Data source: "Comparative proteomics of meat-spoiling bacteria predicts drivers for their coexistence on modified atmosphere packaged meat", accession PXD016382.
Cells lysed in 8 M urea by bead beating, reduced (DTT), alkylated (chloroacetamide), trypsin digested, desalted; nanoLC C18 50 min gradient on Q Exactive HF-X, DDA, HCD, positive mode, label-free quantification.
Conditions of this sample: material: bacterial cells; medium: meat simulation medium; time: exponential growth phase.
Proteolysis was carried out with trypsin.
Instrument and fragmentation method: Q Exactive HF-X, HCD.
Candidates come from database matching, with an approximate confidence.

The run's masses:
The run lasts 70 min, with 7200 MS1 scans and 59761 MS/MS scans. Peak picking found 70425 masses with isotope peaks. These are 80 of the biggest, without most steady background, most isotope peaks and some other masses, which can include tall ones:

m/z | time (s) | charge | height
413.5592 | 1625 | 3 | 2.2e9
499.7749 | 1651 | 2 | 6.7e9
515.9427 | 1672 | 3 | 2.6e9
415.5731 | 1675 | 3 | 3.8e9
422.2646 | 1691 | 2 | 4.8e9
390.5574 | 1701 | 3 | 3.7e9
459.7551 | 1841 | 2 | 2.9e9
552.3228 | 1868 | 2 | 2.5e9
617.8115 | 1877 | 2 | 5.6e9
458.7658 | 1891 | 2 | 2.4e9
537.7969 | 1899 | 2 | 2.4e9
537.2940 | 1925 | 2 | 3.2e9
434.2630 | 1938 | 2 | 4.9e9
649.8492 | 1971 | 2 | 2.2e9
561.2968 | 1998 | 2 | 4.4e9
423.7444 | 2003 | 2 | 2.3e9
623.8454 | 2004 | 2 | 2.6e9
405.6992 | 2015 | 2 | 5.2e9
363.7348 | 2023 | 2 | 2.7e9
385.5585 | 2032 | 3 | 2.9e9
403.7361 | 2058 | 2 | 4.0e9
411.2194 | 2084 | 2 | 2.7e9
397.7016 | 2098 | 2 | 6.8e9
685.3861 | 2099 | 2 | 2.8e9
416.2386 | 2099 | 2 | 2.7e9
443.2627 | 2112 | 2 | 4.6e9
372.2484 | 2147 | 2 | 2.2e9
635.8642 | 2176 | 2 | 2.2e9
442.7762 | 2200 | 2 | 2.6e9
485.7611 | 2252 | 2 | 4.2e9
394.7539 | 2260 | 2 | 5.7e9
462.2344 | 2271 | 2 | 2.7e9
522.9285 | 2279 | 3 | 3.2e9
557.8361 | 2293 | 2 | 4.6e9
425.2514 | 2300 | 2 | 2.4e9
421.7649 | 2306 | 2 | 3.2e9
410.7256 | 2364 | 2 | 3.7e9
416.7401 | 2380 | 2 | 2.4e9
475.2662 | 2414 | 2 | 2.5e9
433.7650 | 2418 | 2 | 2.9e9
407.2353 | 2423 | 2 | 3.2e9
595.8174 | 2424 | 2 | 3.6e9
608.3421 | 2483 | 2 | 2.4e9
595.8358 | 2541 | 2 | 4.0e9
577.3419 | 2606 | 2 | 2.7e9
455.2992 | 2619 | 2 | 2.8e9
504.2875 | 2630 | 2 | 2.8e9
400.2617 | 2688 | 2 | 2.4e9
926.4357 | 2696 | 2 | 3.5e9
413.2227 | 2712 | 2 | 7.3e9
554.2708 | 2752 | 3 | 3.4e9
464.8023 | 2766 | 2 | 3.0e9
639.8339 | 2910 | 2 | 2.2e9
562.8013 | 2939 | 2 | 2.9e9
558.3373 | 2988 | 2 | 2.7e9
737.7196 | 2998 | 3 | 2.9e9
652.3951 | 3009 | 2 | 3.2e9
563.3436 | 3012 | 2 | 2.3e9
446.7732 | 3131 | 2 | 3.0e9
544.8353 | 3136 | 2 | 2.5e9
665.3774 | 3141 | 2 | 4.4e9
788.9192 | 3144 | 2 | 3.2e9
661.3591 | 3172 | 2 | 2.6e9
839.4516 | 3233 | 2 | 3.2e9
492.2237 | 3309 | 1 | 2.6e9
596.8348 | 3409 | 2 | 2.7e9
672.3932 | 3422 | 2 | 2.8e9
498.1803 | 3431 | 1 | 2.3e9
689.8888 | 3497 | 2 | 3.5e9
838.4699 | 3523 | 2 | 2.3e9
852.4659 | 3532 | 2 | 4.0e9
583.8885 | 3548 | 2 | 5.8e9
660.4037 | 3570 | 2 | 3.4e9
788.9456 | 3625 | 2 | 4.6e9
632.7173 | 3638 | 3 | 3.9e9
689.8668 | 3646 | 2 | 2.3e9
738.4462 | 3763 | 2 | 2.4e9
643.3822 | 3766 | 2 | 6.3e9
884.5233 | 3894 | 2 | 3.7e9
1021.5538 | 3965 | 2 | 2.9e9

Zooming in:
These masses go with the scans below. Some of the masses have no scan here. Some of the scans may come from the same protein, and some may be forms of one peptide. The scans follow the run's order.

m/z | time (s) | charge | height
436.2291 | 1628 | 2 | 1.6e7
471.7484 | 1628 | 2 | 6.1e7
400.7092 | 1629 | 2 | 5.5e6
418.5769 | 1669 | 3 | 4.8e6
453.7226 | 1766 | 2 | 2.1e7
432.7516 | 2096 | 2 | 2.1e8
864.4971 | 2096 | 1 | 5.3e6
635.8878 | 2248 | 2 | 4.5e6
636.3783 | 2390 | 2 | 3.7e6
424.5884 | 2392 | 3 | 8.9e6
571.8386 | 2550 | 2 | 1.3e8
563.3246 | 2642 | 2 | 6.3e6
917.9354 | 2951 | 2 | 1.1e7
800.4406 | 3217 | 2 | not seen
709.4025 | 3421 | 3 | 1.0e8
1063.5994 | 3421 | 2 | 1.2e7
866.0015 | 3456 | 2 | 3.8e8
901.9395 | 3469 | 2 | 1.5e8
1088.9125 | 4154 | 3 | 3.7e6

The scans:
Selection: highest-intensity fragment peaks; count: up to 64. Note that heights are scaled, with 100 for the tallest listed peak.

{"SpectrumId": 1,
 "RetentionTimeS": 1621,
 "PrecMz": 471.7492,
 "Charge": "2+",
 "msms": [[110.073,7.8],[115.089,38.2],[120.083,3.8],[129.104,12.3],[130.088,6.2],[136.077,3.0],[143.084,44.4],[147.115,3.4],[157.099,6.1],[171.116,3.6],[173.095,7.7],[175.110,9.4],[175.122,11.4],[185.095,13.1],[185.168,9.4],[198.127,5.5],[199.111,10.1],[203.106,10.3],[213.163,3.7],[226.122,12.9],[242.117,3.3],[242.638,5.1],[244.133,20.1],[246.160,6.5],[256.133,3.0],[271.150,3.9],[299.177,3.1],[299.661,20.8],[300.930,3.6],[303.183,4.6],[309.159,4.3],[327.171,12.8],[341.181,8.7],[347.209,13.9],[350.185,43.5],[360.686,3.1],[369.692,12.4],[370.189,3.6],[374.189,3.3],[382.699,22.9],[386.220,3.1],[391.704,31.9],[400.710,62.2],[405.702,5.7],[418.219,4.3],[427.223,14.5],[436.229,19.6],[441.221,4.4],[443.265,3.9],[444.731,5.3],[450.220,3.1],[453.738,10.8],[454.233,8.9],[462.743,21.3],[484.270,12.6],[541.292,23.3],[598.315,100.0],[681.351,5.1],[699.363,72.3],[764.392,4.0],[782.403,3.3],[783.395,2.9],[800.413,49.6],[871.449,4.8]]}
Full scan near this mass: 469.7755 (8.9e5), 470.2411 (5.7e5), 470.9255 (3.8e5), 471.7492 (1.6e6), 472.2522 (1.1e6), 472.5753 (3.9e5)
Proposed sequence: AATTGGHTAR (confident)
Source protein: Pyruvate kinase (pyk, A0A1D2LXA8)
Annotation: Imm-H 110.07 | a2 115.09 | b2 143.08 | internal AT 173.10 | internal TT-28 175.11 | y1 175.12 | internal TT-18 185.10 | internal TT 203.11 | b3-18 226.12 | b3 244.13 | y2 246.16 | y5^2 271.15 | y6^2 299.66 | b4-18 327.17 | y7-18^2 341.18 | y3 347.21 | y7^2 350.19 | y8-18^2 391.70 | y8^2 400.71 | y9-18^2 427.22 | y9^2 436.23 | b6-18 441.22 | p-18^2 462.74 | y4 484.27 | y5 541.29 | y6 598.32 | y7-18 681.35 | y7 699.36 | y8-18 782.40 | y8 800.41 | y9 871.45

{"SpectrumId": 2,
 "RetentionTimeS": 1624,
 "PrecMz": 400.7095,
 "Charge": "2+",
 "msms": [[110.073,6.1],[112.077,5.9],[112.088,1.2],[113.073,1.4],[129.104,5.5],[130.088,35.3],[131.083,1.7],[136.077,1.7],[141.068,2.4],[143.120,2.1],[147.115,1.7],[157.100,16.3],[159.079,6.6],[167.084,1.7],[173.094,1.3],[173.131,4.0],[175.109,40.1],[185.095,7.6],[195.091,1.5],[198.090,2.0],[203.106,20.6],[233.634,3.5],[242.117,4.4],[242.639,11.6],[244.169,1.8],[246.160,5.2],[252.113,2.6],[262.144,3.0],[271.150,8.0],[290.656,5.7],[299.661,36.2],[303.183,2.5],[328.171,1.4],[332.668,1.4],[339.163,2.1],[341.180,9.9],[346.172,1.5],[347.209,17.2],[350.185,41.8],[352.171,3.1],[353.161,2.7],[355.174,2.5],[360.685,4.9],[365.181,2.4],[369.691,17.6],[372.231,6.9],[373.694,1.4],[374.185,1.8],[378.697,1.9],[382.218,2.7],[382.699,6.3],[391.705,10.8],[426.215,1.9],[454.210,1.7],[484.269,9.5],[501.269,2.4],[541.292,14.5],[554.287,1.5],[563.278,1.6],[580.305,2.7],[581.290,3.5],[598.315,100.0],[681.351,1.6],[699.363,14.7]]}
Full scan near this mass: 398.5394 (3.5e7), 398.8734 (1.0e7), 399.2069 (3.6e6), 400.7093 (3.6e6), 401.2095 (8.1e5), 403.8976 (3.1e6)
Against scan 1, this peptide measures about 142.08 Da lighter. The two peak together, so the shorter may have broken off the longer in the ion source. The peaks in common include that scan's y3, y4, y5, y5^2, y6, y6^2, y7 and y7^2.
Proposed sequence: TTGGHTAR (confident)
Source protein: Pyruvate kinase (pyk, A0A1D2LXA8)
Annotation: Imm-H 110.07 | Imm-R-17 112.09 | internal TG-28 131.08 | internal TG-18 141.07 | internal TG 159.08 | internal TA 173.09 | a2 175.11 | b2-18 185.10 | internal GH 195.09 | b2 203.11 | y4-18^2 233.63 | b3-18 242.12 | y4^2 242.64 | y2 246.16 | internal GGH 252.11 | y5-18^2 262.14 | y5^2 271.15 | y6-18^2 290.66 | y6^2 299.66 | y7-18^2 341.18 | y3 347.21 | y7^2 350.19 | internal TGGH 353.16 | p-18^2 391.71 | a5 426.22 | b5 454.21 | y4 484.27 | y5 541.29 | y6-18 580.31 | y6-17 581.29 | y6 598.32 | y7-18 681.35 | y7 699.36

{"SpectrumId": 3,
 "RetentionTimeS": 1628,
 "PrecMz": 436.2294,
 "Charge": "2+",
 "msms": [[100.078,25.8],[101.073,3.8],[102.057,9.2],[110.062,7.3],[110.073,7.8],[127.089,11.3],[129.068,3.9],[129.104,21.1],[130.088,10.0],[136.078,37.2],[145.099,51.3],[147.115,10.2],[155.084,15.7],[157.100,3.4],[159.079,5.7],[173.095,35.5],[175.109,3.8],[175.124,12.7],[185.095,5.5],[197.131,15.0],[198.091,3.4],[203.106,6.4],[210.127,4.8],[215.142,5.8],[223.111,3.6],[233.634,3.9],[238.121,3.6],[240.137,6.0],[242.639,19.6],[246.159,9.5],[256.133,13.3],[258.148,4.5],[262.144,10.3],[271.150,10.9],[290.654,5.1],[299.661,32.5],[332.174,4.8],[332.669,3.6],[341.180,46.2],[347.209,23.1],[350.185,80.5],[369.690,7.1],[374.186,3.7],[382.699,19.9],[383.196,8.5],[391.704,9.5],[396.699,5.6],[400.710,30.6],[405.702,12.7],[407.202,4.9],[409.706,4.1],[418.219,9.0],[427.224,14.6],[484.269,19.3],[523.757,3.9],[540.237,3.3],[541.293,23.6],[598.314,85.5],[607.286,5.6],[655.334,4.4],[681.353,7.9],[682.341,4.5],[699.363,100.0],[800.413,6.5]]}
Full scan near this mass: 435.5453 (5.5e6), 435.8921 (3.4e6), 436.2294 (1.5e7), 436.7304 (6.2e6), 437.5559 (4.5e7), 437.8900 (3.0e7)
Relative to scan 1, the neutral mass is about 71.04 Da lighter. The two peak together, so the shorter may have broken off the longer in the ion source. The peaks in common include scan 1's y5, y5^2, y6, y6^2, y7, y7^2, y8 and y8^2. Moved by the same mass: that scan's b3 to 173.10 (b2 here).
Proposed sequence: ATTGGHTAR (confident)
Source protein: Pyruvate kinase (pyk, A0A1D2LXA8)
Annotation: Imm-H 110.07 | a2 145.10 | b2-18 155.08 | internal TG 159.08 | b2 173.10 | internal TT-28 175.11 | y1 175.12 | internal TT-18 185.10 | internal TT 203.11 | y4-18^2 233.63 | y4^2 242.64 | y2 246.16 | b3-18 256.13 | y5-18^2 262.14 | y5^2 271.15 | y6-18^2 290.65 | y6^2 299.66 | y7-18^2 341.18 | y3 347.21 | y7^2 350.19 | y8-18^2 391.70 | y8^2 400.71 | p-18^2 427.22 | y4 484.27 | y5 541.29 | y6 598.31 | y7-18 681.35 | y7-17 682.34 | y7 699.36 | y8 800.41

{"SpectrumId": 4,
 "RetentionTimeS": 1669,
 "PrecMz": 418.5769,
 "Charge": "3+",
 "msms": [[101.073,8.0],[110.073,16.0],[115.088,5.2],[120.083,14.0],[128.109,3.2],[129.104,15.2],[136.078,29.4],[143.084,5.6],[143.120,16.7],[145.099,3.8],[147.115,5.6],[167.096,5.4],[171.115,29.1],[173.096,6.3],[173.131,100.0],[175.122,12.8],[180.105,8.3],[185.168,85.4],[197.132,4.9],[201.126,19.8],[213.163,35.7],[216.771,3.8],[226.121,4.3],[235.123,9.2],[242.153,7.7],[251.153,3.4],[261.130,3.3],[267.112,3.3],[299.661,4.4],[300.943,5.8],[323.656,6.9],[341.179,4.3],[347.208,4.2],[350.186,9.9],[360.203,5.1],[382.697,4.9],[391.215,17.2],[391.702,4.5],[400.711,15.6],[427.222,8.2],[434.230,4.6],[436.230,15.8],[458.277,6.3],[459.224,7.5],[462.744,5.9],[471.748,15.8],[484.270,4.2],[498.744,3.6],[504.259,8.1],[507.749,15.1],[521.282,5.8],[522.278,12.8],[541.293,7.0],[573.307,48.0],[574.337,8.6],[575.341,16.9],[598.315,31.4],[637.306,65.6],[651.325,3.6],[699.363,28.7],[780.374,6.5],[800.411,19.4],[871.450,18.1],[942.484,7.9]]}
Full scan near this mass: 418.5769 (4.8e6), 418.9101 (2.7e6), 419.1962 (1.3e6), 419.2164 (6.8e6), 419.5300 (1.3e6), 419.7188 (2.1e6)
Relative to scan 1, this peptide measures about 311.23 Da heavier. Shared peaks include that scan's y6, y6^2, y7, y7^2, y8, y8^2, y9 and y9^2.
Proposed sequence: VIVAATTGGHTAR (confident)
Source protein: Pyruvate kinase (pyk, A0A1D2LXA8)
Annotation: Imm-H 110.07 | y1 175.12 | a2 185.17 | b2 213.16 | internal VAA 242.15 | y6^2 299.66 | y7-18^2 341.18 | y3 347.21 | y7^2 350.19 | y8-18^2 391.70 | y8^2 400.71 | y9-18^2 427.22 | y9^2 436.23 | y10-18^2 462.74 | y10^2 471.75 | y4 484.27 | y11^2 521.28 | y5 541.29 | y6 598.32 | y7 699.36 | y8 800.41 | y9 871.45 | y10 942.48

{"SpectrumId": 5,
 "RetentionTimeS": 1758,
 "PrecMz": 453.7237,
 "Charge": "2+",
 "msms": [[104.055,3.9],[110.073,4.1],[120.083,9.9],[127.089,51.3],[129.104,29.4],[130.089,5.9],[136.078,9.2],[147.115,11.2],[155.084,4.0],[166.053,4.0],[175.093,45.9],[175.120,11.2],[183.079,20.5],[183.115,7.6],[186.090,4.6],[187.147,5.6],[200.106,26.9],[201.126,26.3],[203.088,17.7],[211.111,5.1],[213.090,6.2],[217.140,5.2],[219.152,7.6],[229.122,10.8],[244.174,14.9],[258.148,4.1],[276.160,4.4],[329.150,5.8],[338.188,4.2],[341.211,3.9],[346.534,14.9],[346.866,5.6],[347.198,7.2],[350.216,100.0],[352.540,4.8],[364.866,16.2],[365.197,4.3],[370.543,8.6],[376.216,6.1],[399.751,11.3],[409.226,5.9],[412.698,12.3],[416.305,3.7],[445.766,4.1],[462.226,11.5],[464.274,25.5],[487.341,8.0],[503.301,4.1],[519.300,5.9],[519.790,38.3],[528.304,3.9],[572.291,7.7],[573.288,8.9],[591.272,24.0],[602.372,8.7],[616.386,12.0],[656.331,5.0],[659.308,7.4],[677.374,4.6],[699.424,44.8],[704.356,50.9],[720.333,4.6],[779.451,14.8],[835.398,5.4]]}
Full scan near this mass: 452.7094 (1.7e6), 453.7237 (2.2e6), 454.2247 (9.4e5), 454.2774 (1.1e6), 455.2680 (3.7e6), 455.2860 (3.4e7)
Proposed sequence: AMIEDAEK (confident)
Source protein: Cysteine synthase (cysK, A0A1D2L0I8)
Annotation: Imm-M 104.06 | y1-18 129.10 | y1-17 130.09 | y1 147.12 | a2 175.09 | b2 203.09 | y2-18 258.15 | y2 276.16 | y3 347.20 | y4 462.23 | y5 591.27 | y6 704.36 | y7 835.40
Looks chimeric with: KYINTLR [z=2] - y1 175.12 | y4 503.30 | b4 519.30 | y5 616.39 | y6 779.45

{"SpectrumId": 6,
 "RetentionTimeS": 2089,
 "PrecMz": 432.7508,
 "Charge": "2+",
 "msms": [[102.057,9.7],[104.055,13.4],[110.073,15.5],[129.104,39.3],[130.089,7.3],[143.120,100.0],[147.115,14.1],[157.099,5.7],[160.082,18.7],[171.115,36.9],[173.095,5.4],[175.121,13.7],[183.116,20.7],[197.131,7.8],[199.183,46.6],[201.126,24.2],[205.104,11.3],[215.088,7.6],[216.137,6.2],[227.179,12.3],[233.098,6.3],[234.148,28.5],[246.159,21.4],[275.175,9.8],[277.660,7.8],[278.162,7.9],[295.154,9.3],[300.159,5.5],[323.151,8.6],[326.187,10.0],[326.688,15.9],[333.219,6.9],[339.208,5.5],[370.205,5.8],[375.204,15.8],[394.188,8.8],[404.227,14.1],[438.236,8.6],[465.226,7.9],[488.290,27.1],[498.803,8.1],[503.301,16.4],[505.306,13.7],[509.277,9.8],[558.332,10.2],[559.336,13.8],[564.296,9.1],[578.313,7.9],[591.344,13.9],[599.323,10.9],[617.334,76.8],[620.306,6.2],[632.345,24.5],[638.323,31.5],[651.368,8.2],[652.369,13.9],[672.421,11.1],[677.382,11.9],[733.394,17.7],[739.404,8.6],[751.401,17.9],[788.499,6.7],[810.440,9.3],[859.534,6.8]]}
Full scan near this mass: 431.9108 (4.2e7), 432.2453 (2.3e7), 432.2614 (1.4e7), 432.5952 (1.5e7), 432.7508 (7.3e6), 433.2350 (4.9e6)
Proposed sequence: LLEAYGAK (confident)
Source protein: Cysteine synthase (cysK, A0A1D2L0I8)
Annotation: Imm-E 102.06 | y1-18 129.10 | y1-17 130.09 | y1 147.12 | a2 199.18 | y2-17 201.13 | b2 227.18 | y3 275.18 | y5 509.28 | y6-18 620.31 | y6 638.32 | y7-18 733.39
Looks chimeric with: LGGAHAAVITAVSK [z=3] - b2 171.12 | y2 234.15 | y3 333.22 | y5 505.31 | b7 578.31 | b8 677.38 | y8 788.50 | y9 859.53

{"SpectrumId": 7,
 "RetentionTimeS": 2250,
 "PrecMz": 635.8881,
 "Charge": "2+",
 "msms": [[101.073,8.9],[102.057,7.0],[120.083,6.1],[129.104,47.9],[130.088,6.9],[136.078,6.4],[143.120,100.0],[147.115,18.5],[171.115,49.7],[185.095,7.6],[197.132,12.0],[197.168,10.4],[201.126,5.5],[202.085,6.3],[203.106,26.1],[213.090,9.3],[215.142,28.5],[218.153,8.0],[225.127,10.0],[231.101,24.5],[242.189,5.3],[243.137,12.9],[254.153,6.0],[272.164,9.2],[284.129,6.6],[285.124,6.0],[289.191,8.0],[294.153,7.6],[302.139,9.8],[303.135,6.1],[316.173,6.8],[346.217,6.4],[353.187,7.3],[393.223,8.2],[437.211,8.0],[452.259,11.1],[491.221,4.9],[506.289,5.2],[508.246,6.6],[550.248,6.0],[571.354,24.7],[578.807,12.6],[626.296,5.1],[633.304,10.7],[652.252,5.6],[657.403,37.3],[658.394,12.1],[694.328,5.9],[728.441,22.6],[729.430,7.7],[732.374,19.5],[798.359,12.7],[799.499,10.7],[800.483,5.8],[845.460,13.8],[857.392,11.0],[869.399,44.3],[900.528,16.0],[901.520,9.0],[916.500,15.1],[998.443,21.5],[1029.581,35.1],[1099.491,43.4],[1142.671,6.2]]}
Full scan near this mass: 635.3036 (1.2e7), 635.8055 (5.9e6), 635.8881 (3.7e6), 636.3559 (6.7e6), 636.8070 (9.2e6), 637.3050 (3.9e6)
Proposed sequence: KILAIVASNGER (fairly confident)
Source protein: Cysteine synthase (cysK, A0A1D2L0I8)
Annotation: Imm-E 102.06 | b2 242.19 | y10-18^2 506.29 | y6 633.30 | y7 732.37 | y8 845.46 | y9 916.50 | y10 1029.58 | y11 1142.67

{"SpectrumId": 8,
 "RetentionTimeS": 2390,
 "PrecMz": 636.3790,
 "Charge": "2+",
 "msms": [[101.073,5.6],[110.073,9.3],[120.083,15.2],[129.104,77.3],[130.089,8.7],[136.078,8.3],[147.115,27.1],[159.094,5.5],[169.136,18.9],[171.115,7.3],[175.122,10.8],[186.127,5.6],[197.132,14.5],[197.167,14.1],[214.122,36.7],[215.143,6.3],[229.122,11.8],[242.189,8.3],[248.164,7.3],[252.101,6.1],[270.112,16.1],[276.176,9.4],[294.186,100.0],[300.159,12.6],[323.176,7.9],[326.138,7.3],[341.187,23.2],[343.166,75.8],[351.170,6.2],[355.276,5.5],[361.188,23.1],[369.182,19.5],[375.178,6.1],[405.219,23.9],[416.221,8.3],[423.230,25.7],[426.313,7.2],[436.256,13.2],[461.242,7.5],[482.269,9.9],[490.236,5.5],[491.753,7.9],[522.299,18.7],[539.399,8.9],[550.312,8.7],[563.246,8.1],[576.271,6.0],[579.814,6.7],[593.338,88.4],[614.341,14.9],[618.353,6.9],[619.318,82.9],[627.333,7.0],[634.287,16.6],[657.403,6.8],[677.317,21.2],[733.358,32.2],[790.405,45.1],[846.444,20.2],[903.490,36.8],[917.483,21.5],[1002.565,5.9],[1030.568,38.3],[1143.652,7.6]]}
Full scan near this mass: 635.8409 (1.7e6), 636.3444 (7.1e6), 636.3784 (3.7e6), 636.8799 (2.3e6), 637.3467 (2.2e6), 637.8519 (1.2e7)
Against scan 7, the neutral mass is about 0.98 Da heavier. The peaks in common include scan 7's b2. Moved by the same mass: that scan's y6 to 634.29, y7 to 733.36, y8 to 846.44, y9 to 917.48, y10 to 1030.57.
Proposed sequence: KILAIVASN[Deamidated]GER (fairly confident)
Source protein: Cysteine synthase (cysK, A0A1D2L0I8)
Annotation: y1 175.12 | b2 242.19 | b3 355.28 | y3 361.19 | b4 426.31 | b5 539.40 | y5 563.25 | y6 634.29 | y7 733.36 | y8 846.44 | y9 917.48 | y10 1030.57 | y11 1143.65

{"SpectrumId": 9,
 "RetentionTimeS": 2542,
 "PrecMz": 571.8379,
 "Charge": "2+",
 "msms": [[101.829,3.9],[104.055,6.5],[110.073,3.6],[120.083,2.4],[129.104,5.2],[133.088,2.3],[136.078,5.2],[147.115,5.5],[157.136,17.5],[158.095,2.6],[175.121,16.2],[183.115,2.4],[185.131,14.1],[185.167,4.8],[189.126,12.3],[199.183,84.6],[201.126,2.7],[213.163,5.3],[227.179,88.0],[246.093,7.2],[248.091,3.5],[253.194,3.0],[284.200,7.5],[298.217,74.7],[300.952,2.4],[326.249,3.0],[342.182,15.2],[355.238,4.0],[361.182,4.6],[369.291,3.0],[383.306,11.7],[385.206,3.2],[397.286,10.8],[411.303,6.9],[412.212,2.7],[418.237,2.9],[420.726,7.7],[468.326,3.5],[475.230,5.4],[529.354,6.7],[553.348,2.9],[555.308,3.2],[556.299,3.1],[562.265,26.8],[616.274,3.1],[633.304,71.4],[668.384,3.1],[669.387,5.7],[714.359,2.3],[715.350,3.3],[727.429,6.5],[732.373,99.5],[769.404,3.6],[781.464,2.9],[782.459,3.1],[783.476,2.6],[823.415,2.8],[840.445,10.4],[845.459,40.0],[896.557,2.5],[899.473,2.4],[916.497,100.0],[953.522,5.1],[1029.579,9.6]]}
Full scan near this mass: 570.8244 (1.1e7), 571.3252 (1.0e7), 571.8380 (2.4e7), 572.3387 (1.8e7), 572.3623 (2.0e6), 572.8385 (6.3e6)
Relative to scan 7, the neutral mass is about 128.10 Da lighter. The peaks in common include scan 7's y6, y7, y8, y9 and y10.
Proposed sequence: ILAIVASNGER (confident)
Source protein: Cysteine synthase (cysK, A0A1D2L0I8)
Annotation: internal LA-28 157.14 | y1-17 158.10 | y1 175.12 | internal LA 185.13 | internal IV-28 185.17 | a2 199.18 | internal IV 213.16 | b2 227.18 | internal AIV 284.20 | b3 298.22 | internal AIVA 355.24 | a4 383.31 | internal LAIV 397.29 | b4 411.30 | y4 475.23 | y5 562.27 | y6-17 616.27 | y6 633.30 | y7-18 714.36 | y7-17 715.35 | y7 732.37 | y8 845.46 | y9-17 899.47 | y9 916.50 | y10 1029.58

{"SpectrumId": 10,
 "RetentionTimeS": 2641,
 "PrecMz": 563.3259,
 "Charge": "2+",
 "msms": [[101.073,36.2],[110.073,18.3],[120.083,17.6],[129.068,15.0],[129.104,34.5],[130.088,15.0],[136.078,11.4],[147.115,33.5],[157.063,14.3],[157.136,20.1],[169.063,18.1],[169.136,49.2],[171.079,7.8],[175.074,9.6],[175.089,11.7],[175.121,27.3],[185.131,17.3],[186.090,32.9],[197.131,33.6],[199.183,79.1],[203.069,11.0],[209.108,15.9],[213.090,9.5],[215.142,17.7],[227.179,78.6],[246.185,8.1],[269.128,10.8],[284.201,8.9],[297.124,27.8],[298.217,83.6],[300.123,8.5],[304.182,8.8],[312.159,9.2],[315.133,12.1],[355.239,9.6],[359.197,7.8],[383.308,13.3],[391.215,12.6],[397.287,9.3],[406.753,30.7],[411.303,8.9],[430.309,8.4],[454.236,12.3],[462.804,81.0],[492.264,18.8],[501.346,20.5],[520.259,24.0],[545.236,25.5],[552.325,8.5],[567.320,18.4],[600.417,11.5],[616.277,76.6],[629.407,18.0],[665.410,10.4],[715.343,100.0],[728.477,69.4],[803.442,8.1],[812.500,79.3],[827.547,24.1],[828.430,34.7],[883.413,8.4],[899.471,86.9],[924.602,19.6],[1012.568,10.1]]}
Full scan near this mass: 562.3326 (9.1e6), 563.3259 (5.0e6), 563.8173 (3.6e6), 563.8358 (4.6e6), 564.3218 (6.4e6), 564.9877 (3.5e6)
Against scan 9, the neutral mass is about 17.02 Da lighter. The peaks in common include scan 9's b2, b3, b4 and y1. Moved by the same mass: that scan's y5 to 545.24, y6 to 616.28, y7 to 715.34, y8 to 828.43, y9 to 899.47.
Proposed sequence: ILAIVASN[Ammonia-loss]GER (leaning)
Source protein: Cysteine synthase (cysK, A0A1D2L0I8), if the peptide is right
Annotation: y1 175.12 | a2 199.18 | b2 227.18 | internal AIV 284.20 | b3 298.22 | internal AIVA 355.24 | a4 383.31 | internal LAIV 397.29 | b4 411.30 | y5 545.24 | y6 616.28 | y7 715.34 | y8 828.43 | y9 899.47

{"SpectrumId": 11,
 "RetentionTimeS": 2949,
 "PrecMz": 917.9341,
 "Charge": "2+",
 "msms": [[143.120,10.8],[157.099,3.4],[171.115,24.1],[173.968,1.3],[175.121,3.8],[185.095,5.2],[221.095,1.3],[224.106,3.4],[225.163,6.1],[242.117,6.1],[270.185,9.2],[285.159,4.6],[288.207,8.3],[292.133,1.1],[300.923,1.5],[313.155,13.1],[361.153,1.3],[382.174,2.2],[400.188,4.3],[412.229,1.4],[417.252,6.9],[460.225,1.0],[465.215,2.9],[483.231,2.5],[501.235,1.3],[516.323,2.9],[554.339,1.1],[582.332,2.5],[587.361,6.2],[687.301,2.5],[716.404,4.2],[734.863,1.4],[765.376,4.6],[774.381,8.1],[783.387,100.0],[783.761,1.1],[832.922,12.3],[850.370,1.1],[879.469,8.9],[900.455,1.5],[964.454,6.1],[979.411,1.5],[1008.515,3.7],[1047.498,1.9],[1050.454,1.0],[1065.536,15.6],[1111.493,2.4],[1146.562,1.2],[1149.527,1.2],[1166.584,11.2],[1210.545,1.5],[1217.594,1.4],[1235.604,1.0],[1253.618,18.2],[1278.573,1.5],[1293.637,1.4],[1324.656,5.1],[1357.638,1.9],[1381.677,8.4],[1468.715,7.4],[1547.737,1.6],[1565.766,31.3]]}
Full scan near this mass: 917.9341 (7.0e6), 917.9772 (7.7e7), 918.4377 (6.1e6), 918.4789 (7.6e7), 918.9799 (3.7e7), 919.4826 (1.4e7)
Proposed sequence: GYASVFVM[Oxidation]PDTM[Oxidation]SIER (fairly confident)
Source protein: Cysteine synthase (cysK, A0A1D2L0I8)
Annotation: y1 175.12 | b2 221.10 | b3 292.13 | b4-18 361.15 | y3 417.25 | b5-18 460.23 | y7-17 850.37 | y8-64 900.46 | y8 964.45 | y9-64 1047.50 | y9 1111.49 | y10-64 1146.56 | y11-64 1293.64 | y11 1357.64
Looks chimeric with: GIVPSGASTGEYEAVELR [z=2] - b2 171.12 | b3 270.19 | y2 288.21 | y4 516.32 | b7 582.33 | y5 587.36 | y6 716.40 | y7 879.47 | y8 1008.52 | y9 1065.54 | y10 1166.58 | y11 1253.62 | y12 1324.66 | y13 1381.68 | y14 1468.72 | b16 1547.74 | y15 1565.77

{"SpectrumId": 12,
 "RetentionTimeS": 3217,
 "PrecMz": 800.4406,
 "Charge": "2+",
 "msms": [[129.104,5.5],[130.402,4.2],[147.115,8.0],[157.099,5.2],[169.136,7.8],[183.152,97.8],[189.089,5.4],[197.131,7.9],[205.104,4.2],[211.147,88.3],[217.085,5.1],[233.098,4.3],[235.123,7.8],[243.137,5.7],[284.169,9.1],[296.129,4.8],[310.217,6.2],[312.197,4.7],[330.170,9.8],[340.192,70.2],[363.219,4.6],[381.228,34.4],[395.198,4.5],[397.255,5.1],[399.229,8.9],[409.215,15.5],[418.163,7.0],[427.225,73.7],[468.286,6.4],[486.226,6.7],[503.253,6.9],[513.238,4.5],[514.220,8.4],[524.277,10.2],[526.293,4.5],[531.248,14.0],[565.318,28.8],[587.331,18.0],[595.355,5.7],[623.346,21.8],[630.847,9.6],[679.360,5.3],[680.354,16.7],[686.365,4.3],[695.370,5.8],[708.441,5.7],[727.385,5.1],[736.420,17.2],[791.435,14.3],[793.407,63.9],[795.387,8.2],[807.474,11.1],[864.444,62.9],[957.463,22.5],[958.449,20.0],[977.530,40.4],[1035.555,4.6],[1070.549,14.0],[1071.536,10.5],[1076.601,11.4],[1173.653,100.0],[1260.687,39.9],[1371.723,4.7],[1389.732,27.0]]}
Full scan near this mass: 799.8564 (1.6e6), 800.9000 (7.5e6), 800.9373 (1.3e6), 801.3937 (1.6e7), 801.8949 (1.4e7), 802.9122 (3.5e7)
Proposed sequence: PLESPVLAGGNPSPHK (confident)
Source protein: Cysteine synthase (cysK, A0A1D2L0I8)
Annotation: y1-18 129.10 | y1 147.12 | internal PV-28 169.14 | a2 183.15 | internal ES-28 189.09 | internal PV 197.13 | b2 211.15 | internal ES 217.09 | internal PH 235.12 | internal LE 243.14 | internal PVL 310.22 | a3 312.20 | internal LES 330.17 | b3 340.19 | y3-18 363.22 | y3 381.23 | a4 399.23 | b4-18 409.22 | b4 427.23 | b5 524.28 | y5 565.32 | y12^2 587.33 | a6 595.36 | b6 623.35 | y13^2 630.85 | y6 679.36 | y14-18^2 686.37 | y14^2 695.37 | b15^2 727.39 | p-18^2 791.44 | y8 793.41 | b8 807.47 | y9 864.44 | y10 977.53 | b11 1035.56 | y11 1076.60 | y12 1173.65 | y13 1260.69 | y14-18 1371.72 | y14 1389.73

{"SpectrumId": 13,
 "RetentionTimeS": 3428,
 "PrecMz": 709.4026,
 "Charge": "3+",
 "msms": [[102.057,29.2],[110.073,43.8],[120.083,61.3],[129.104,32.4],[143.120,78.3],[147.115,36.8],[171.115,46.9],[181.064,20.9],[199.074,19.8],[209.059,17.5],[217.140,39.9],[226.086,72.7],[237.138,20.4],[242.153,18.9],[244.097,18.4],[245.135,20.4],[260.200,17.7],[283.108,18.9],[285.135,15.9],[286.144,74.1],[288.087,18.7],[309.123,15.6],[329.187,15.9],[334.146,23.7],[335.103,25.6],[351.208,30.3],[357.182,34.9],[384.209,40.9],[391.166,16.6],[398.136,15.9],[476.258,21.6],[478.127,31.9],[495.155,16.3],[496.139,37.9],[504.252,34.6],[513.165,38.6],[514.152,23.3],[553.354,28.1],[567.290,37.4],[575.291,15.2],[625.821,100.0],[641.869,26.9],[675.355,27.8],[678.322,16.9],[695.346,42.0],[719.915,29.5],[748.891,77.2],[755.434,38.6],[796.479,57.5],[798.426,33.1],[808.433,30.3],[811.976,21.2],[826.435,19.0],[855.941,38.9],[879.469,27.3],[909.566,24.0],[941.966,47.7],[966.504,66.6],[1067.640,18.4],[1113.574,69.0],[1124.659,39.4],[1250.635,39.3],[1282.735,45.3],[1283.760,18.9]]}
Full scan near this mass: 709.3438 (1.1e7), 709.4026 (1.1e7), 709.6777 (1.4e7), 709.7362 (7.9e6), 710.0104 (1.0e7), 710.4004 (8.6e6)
Proposed sequence: GLDAFIAGVGTGGTISGVGHVLK (confident)
Source protein: Cysteine synthase (cysK, A0A1D2L0I8)
Annotation: Imm-H 110.07 | Imm-F 120.08 | y1-18 129.10 | a2 143.12 | y1 147.12 | b2 171.12 | internal IAG 242.15 | y2 260.20 | b3 286.14 | a4 329.19 | internal DAF 334.15 | b4 357.18 | a5 476.26 | b5 504.25 | y5 553.35 | y14^2 641.87 | y16^2 719.92 | y17^2 755.43 | y8 796.48 | y18^2 811.98 | y9 909.57 | y11 1067.64 | y12 1124.66 | y14 1282.74
Looks chimeric with: ENGDDVFVHFSAIQSEGFK [z=3] - b2 244.10 | y3 351.21 | y5 567.29 | y6 695.35 | y7 808.43 | y8 879.47 | y9 966.50 | y10 1113.57 | y11 1250.64

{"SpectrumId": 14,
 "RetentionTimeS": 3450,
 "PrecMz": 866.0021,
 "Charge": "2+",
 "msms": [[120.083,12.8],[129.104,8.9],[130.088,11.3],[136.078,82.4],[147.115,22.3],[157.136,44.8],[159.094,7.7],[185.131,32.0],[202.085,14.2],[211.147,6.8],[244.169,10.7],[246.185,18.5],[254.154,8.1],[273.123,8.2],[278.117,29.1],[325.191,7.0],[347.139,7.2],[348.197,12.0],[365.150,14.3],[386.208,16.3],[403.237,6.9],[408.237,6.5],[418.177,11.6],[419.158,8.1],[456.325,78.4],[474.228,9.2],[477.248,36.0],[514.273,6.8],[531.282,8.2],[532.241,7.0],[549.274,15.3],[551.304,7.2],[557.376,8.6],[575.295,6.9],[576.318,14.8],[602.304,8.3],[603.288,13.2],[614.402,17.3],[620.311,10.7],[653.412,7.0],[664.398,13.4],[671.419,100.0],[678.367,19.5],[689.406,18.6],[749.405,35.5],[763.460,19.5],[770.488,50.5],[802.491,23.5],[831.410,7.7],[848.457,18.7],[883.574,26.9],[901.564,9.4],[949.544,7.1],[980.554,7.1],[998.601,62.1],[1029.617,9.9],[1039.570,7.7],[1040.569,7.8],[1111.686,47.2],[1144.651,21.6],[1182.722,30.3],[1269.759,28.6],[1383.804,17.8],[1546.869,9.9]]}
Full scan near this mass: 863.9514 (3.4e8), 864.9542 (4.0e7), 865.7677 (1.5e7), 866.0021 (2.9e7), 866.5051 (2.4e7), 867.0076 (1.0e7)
Proposed sequence: AIYNSALDLVGGTPIVK (confident)
Source protein: Cysteine synthase (cysK, A0A1D2L0I8)
Annotation: y1-18 129.10 | y1-17 130.09 | Imm-Y 136.08 | y1 147.12 | a2 157.14 | b2 185.13 | internal PI 211.15 | y2 246.19 | internal NSA 273.12 | internal YN 278.12 | internal YNS-18 347.14 | b3 348.20 | internal YNS 365.15 | internal NSAL 386.21 | y4 456.33 | b5 549.27 | y5 557.38 | b6-18 602.30 | b6-17 603.29 | b6 620.31 | y7-18 653.41 | y7 671.42 | y8 770.49 | y9 883.57 | y10 998.60 | y11 1111.69 | y12 1182.72 | y13 1269.76 | y14 1383.80 | y15 1546.87
Looks chimeric with: SNLVHLVWNDGTYDMVAFQQQK [z=3] - b2 202.09 | y3 403.24 | b5 551.30 | y5 678.37 | y6 749.41 | b7 763.46 | b8 949.54

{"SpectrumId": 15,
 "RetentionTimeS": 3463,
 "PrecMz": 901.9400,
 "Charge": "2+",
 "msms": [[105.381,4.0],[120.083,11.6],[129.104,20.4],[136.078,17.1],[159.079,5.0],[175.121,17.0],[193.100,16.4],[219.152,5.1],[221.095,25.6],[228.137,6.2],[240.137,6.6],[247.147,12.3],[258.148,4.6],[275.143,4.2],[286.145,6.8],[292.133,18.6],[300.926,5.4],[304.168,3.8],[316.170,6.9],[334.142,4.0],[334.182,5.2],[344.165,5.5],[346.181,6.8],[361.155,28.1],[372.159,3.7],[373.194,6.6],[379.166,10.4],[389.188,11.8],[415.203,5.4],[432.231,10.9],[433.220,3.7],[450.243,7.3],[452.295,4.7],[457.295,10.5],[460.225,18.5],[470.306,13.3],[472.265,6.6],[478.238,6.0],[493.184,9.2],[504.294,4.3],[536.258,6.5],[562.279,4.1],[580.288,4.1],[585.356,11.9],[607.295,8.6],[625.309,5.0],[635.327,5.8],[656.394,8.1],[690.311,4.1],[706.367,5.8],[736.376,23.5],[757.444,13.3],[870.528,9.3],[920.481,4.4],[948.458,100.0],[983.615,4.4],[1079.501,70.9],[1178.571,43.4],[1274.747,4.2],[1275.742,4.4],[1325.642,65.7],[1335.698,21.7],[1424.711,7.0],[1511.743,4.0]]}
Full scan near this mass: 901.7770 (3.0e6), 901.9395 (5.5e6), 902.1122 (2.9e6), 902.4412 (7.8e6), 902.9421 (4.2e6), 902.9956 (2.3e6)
Against scan 11, the neutral mass is about 31.99 Da lighter. Recurring here: that scan's b2, b3 and y1. Moved by the same mass: that scan's y9 to 1079.50, y11 to 1325.64.
Proposed sequence: GYASVFVMPDTMSIER (confident)
Source protein: Cysteine synthase (cysK, A0A1D2L0I8)
Annotation: Imm-F 120.08 | Imm-Y 136.08 | internal AS 159.08 | y1 175.12 | a2 193.10 | internal VF-28 219.15 | b2 221.10 | internal ASV-18 240.14 | internal VF 247.15 | internal ASV 258.15 | b3 292.13 | y2 304.17 | internal SVF-18 316.17 | internal SVF 334.18 | b4-18 361.16 | b4 379.17 | internal TMSI 433.22 | a5 450.24 | b5-18 460.23 | b5 478.24 | b6-18 607.30 | b6 625.31 | y5 635.33 | b7-18 706.37 | y6 736.38 | y8 948.46 | y9 1079.50 | y10 1178.57 | y11 1325.64 | y12 1424.71 | y13 1511.74

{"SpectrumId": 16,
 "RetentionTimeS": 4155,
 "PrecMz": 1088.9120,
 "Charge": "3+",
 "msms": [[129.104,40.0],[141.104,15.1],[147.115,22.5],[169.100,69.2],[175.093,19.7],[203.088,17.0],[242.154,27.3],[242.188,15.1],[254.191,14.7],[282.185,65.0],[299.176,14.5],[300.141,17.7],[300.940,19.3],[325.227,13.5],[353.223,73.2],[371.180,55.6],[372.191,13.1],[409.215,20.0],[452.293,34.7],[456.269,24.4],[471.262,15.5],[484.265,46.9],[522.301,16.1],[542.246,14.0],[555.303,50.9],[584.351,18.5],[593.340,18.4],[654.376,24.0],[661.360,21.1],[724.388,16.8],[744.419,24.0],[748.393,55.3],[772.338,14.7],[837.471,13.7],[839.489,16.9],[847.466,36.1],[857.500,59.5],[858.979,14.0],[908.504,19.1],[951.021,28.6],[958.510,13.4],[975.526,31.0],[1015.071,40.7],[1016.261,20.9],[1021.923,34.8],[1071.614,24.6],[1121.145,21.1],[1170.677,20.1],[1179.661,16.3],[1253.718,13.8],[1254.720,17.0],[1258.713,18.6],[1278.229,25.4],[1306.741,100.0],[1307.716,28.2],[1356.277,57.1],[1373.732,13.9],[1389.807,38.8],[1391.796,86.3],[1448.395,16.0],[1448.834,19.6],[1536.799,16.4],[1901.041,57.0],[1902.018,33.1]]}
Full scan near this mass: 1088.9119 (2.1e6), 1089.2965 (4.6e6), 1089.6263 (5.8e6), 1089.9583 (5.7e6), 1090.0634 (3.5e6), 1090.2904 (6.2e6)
Proposed sequence: IQGIGAGFIPDTLDTEVYDGILQVSSENALK picked at isotope +1 (fairly confident)
Source protein: Cysteine synthase (cysK, A0A1D2L0I8)
Annotation: y1-18 129.10 | y1 147.12 | b2 242.15 | y2-18 242.19 | b3 299.18 | b6-18 522.30 | y6 661.36 | b8 744.42 | y7 748.39 | b9-18 839.49 | y8 847.47 | b9 857.50 | y9-17 958.51 | y9 975.53 | y12 1258.71 | y13 1373.73 | y14 1536.80

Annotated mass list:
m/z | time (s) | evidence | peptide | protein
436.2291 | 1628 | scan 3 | ATTGGHTAR | pyk
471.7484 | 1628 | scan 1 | AATTGGHTAR | pyk
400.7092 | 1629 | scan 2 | TTGGHTAR | pyk
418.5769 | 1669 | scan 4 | VIVAATTGGHTAR | pyk
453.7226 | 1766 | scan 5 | AMIEDAEK | cysK
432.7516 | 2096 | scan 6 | LLEAYGAK | cysK
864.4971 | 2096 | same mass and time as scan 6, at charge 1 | LLEAYGAK | cysK
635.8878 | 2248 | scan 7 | KILAIVASNGER | cysK
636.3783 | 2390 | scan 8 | KILAIVASN[Deamidated]GER | cysK
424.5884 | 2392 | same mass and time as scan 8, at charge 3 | KILAIVASN[Deamidated]GER | cysK
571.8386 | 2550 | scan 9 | ILAIVASNGER | cysK
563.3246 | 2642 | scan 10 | ILAIVASN[Ammonia-loss]GER (uncertain) | cysK, if the peptide is right
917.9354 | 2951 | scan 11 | GYASVFVM[Oxidation]PDTM[Oxidation]SIER | cysK
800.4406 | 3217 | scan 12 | PLESPVLAGGNPSPHK | cysK
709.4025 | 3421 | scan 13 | GLDAFIAGVGTGGTISGVGHVLK | cysK
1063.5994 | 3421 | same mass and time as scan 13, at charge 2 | GLDAFIAGVGTGGTISGVGHVLK | cysK
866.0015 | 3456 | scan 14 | AIYNSALDLVGGTPIVK | cysK
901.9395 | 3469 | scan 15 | GYASVFVMPDTMSIER | cysK
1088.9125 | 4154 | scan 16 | IQGIGAGFIPDTLDTEVYDGILQVSSENALK picked at isotope +1 | cysK

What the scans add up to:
- Scans 1, 2, 3 and 4: 4 peptides of Pyruvate kinase (pyk, A0A1D2LXA8). These scans cover residues 375-387 of its 474 residues.
- Scans 5, 6, 7, 8, 9, 11, 12, 13, 14, 15 and 16: 9 peptides of Cysteine synthase (cysK, A0A1D2L0I8). These scans cover residues 2-18, 50-57, 87-102, 105-112, 169-191, 204-250 and 286-297 of its 310 residues. Scan 10 may belong here too.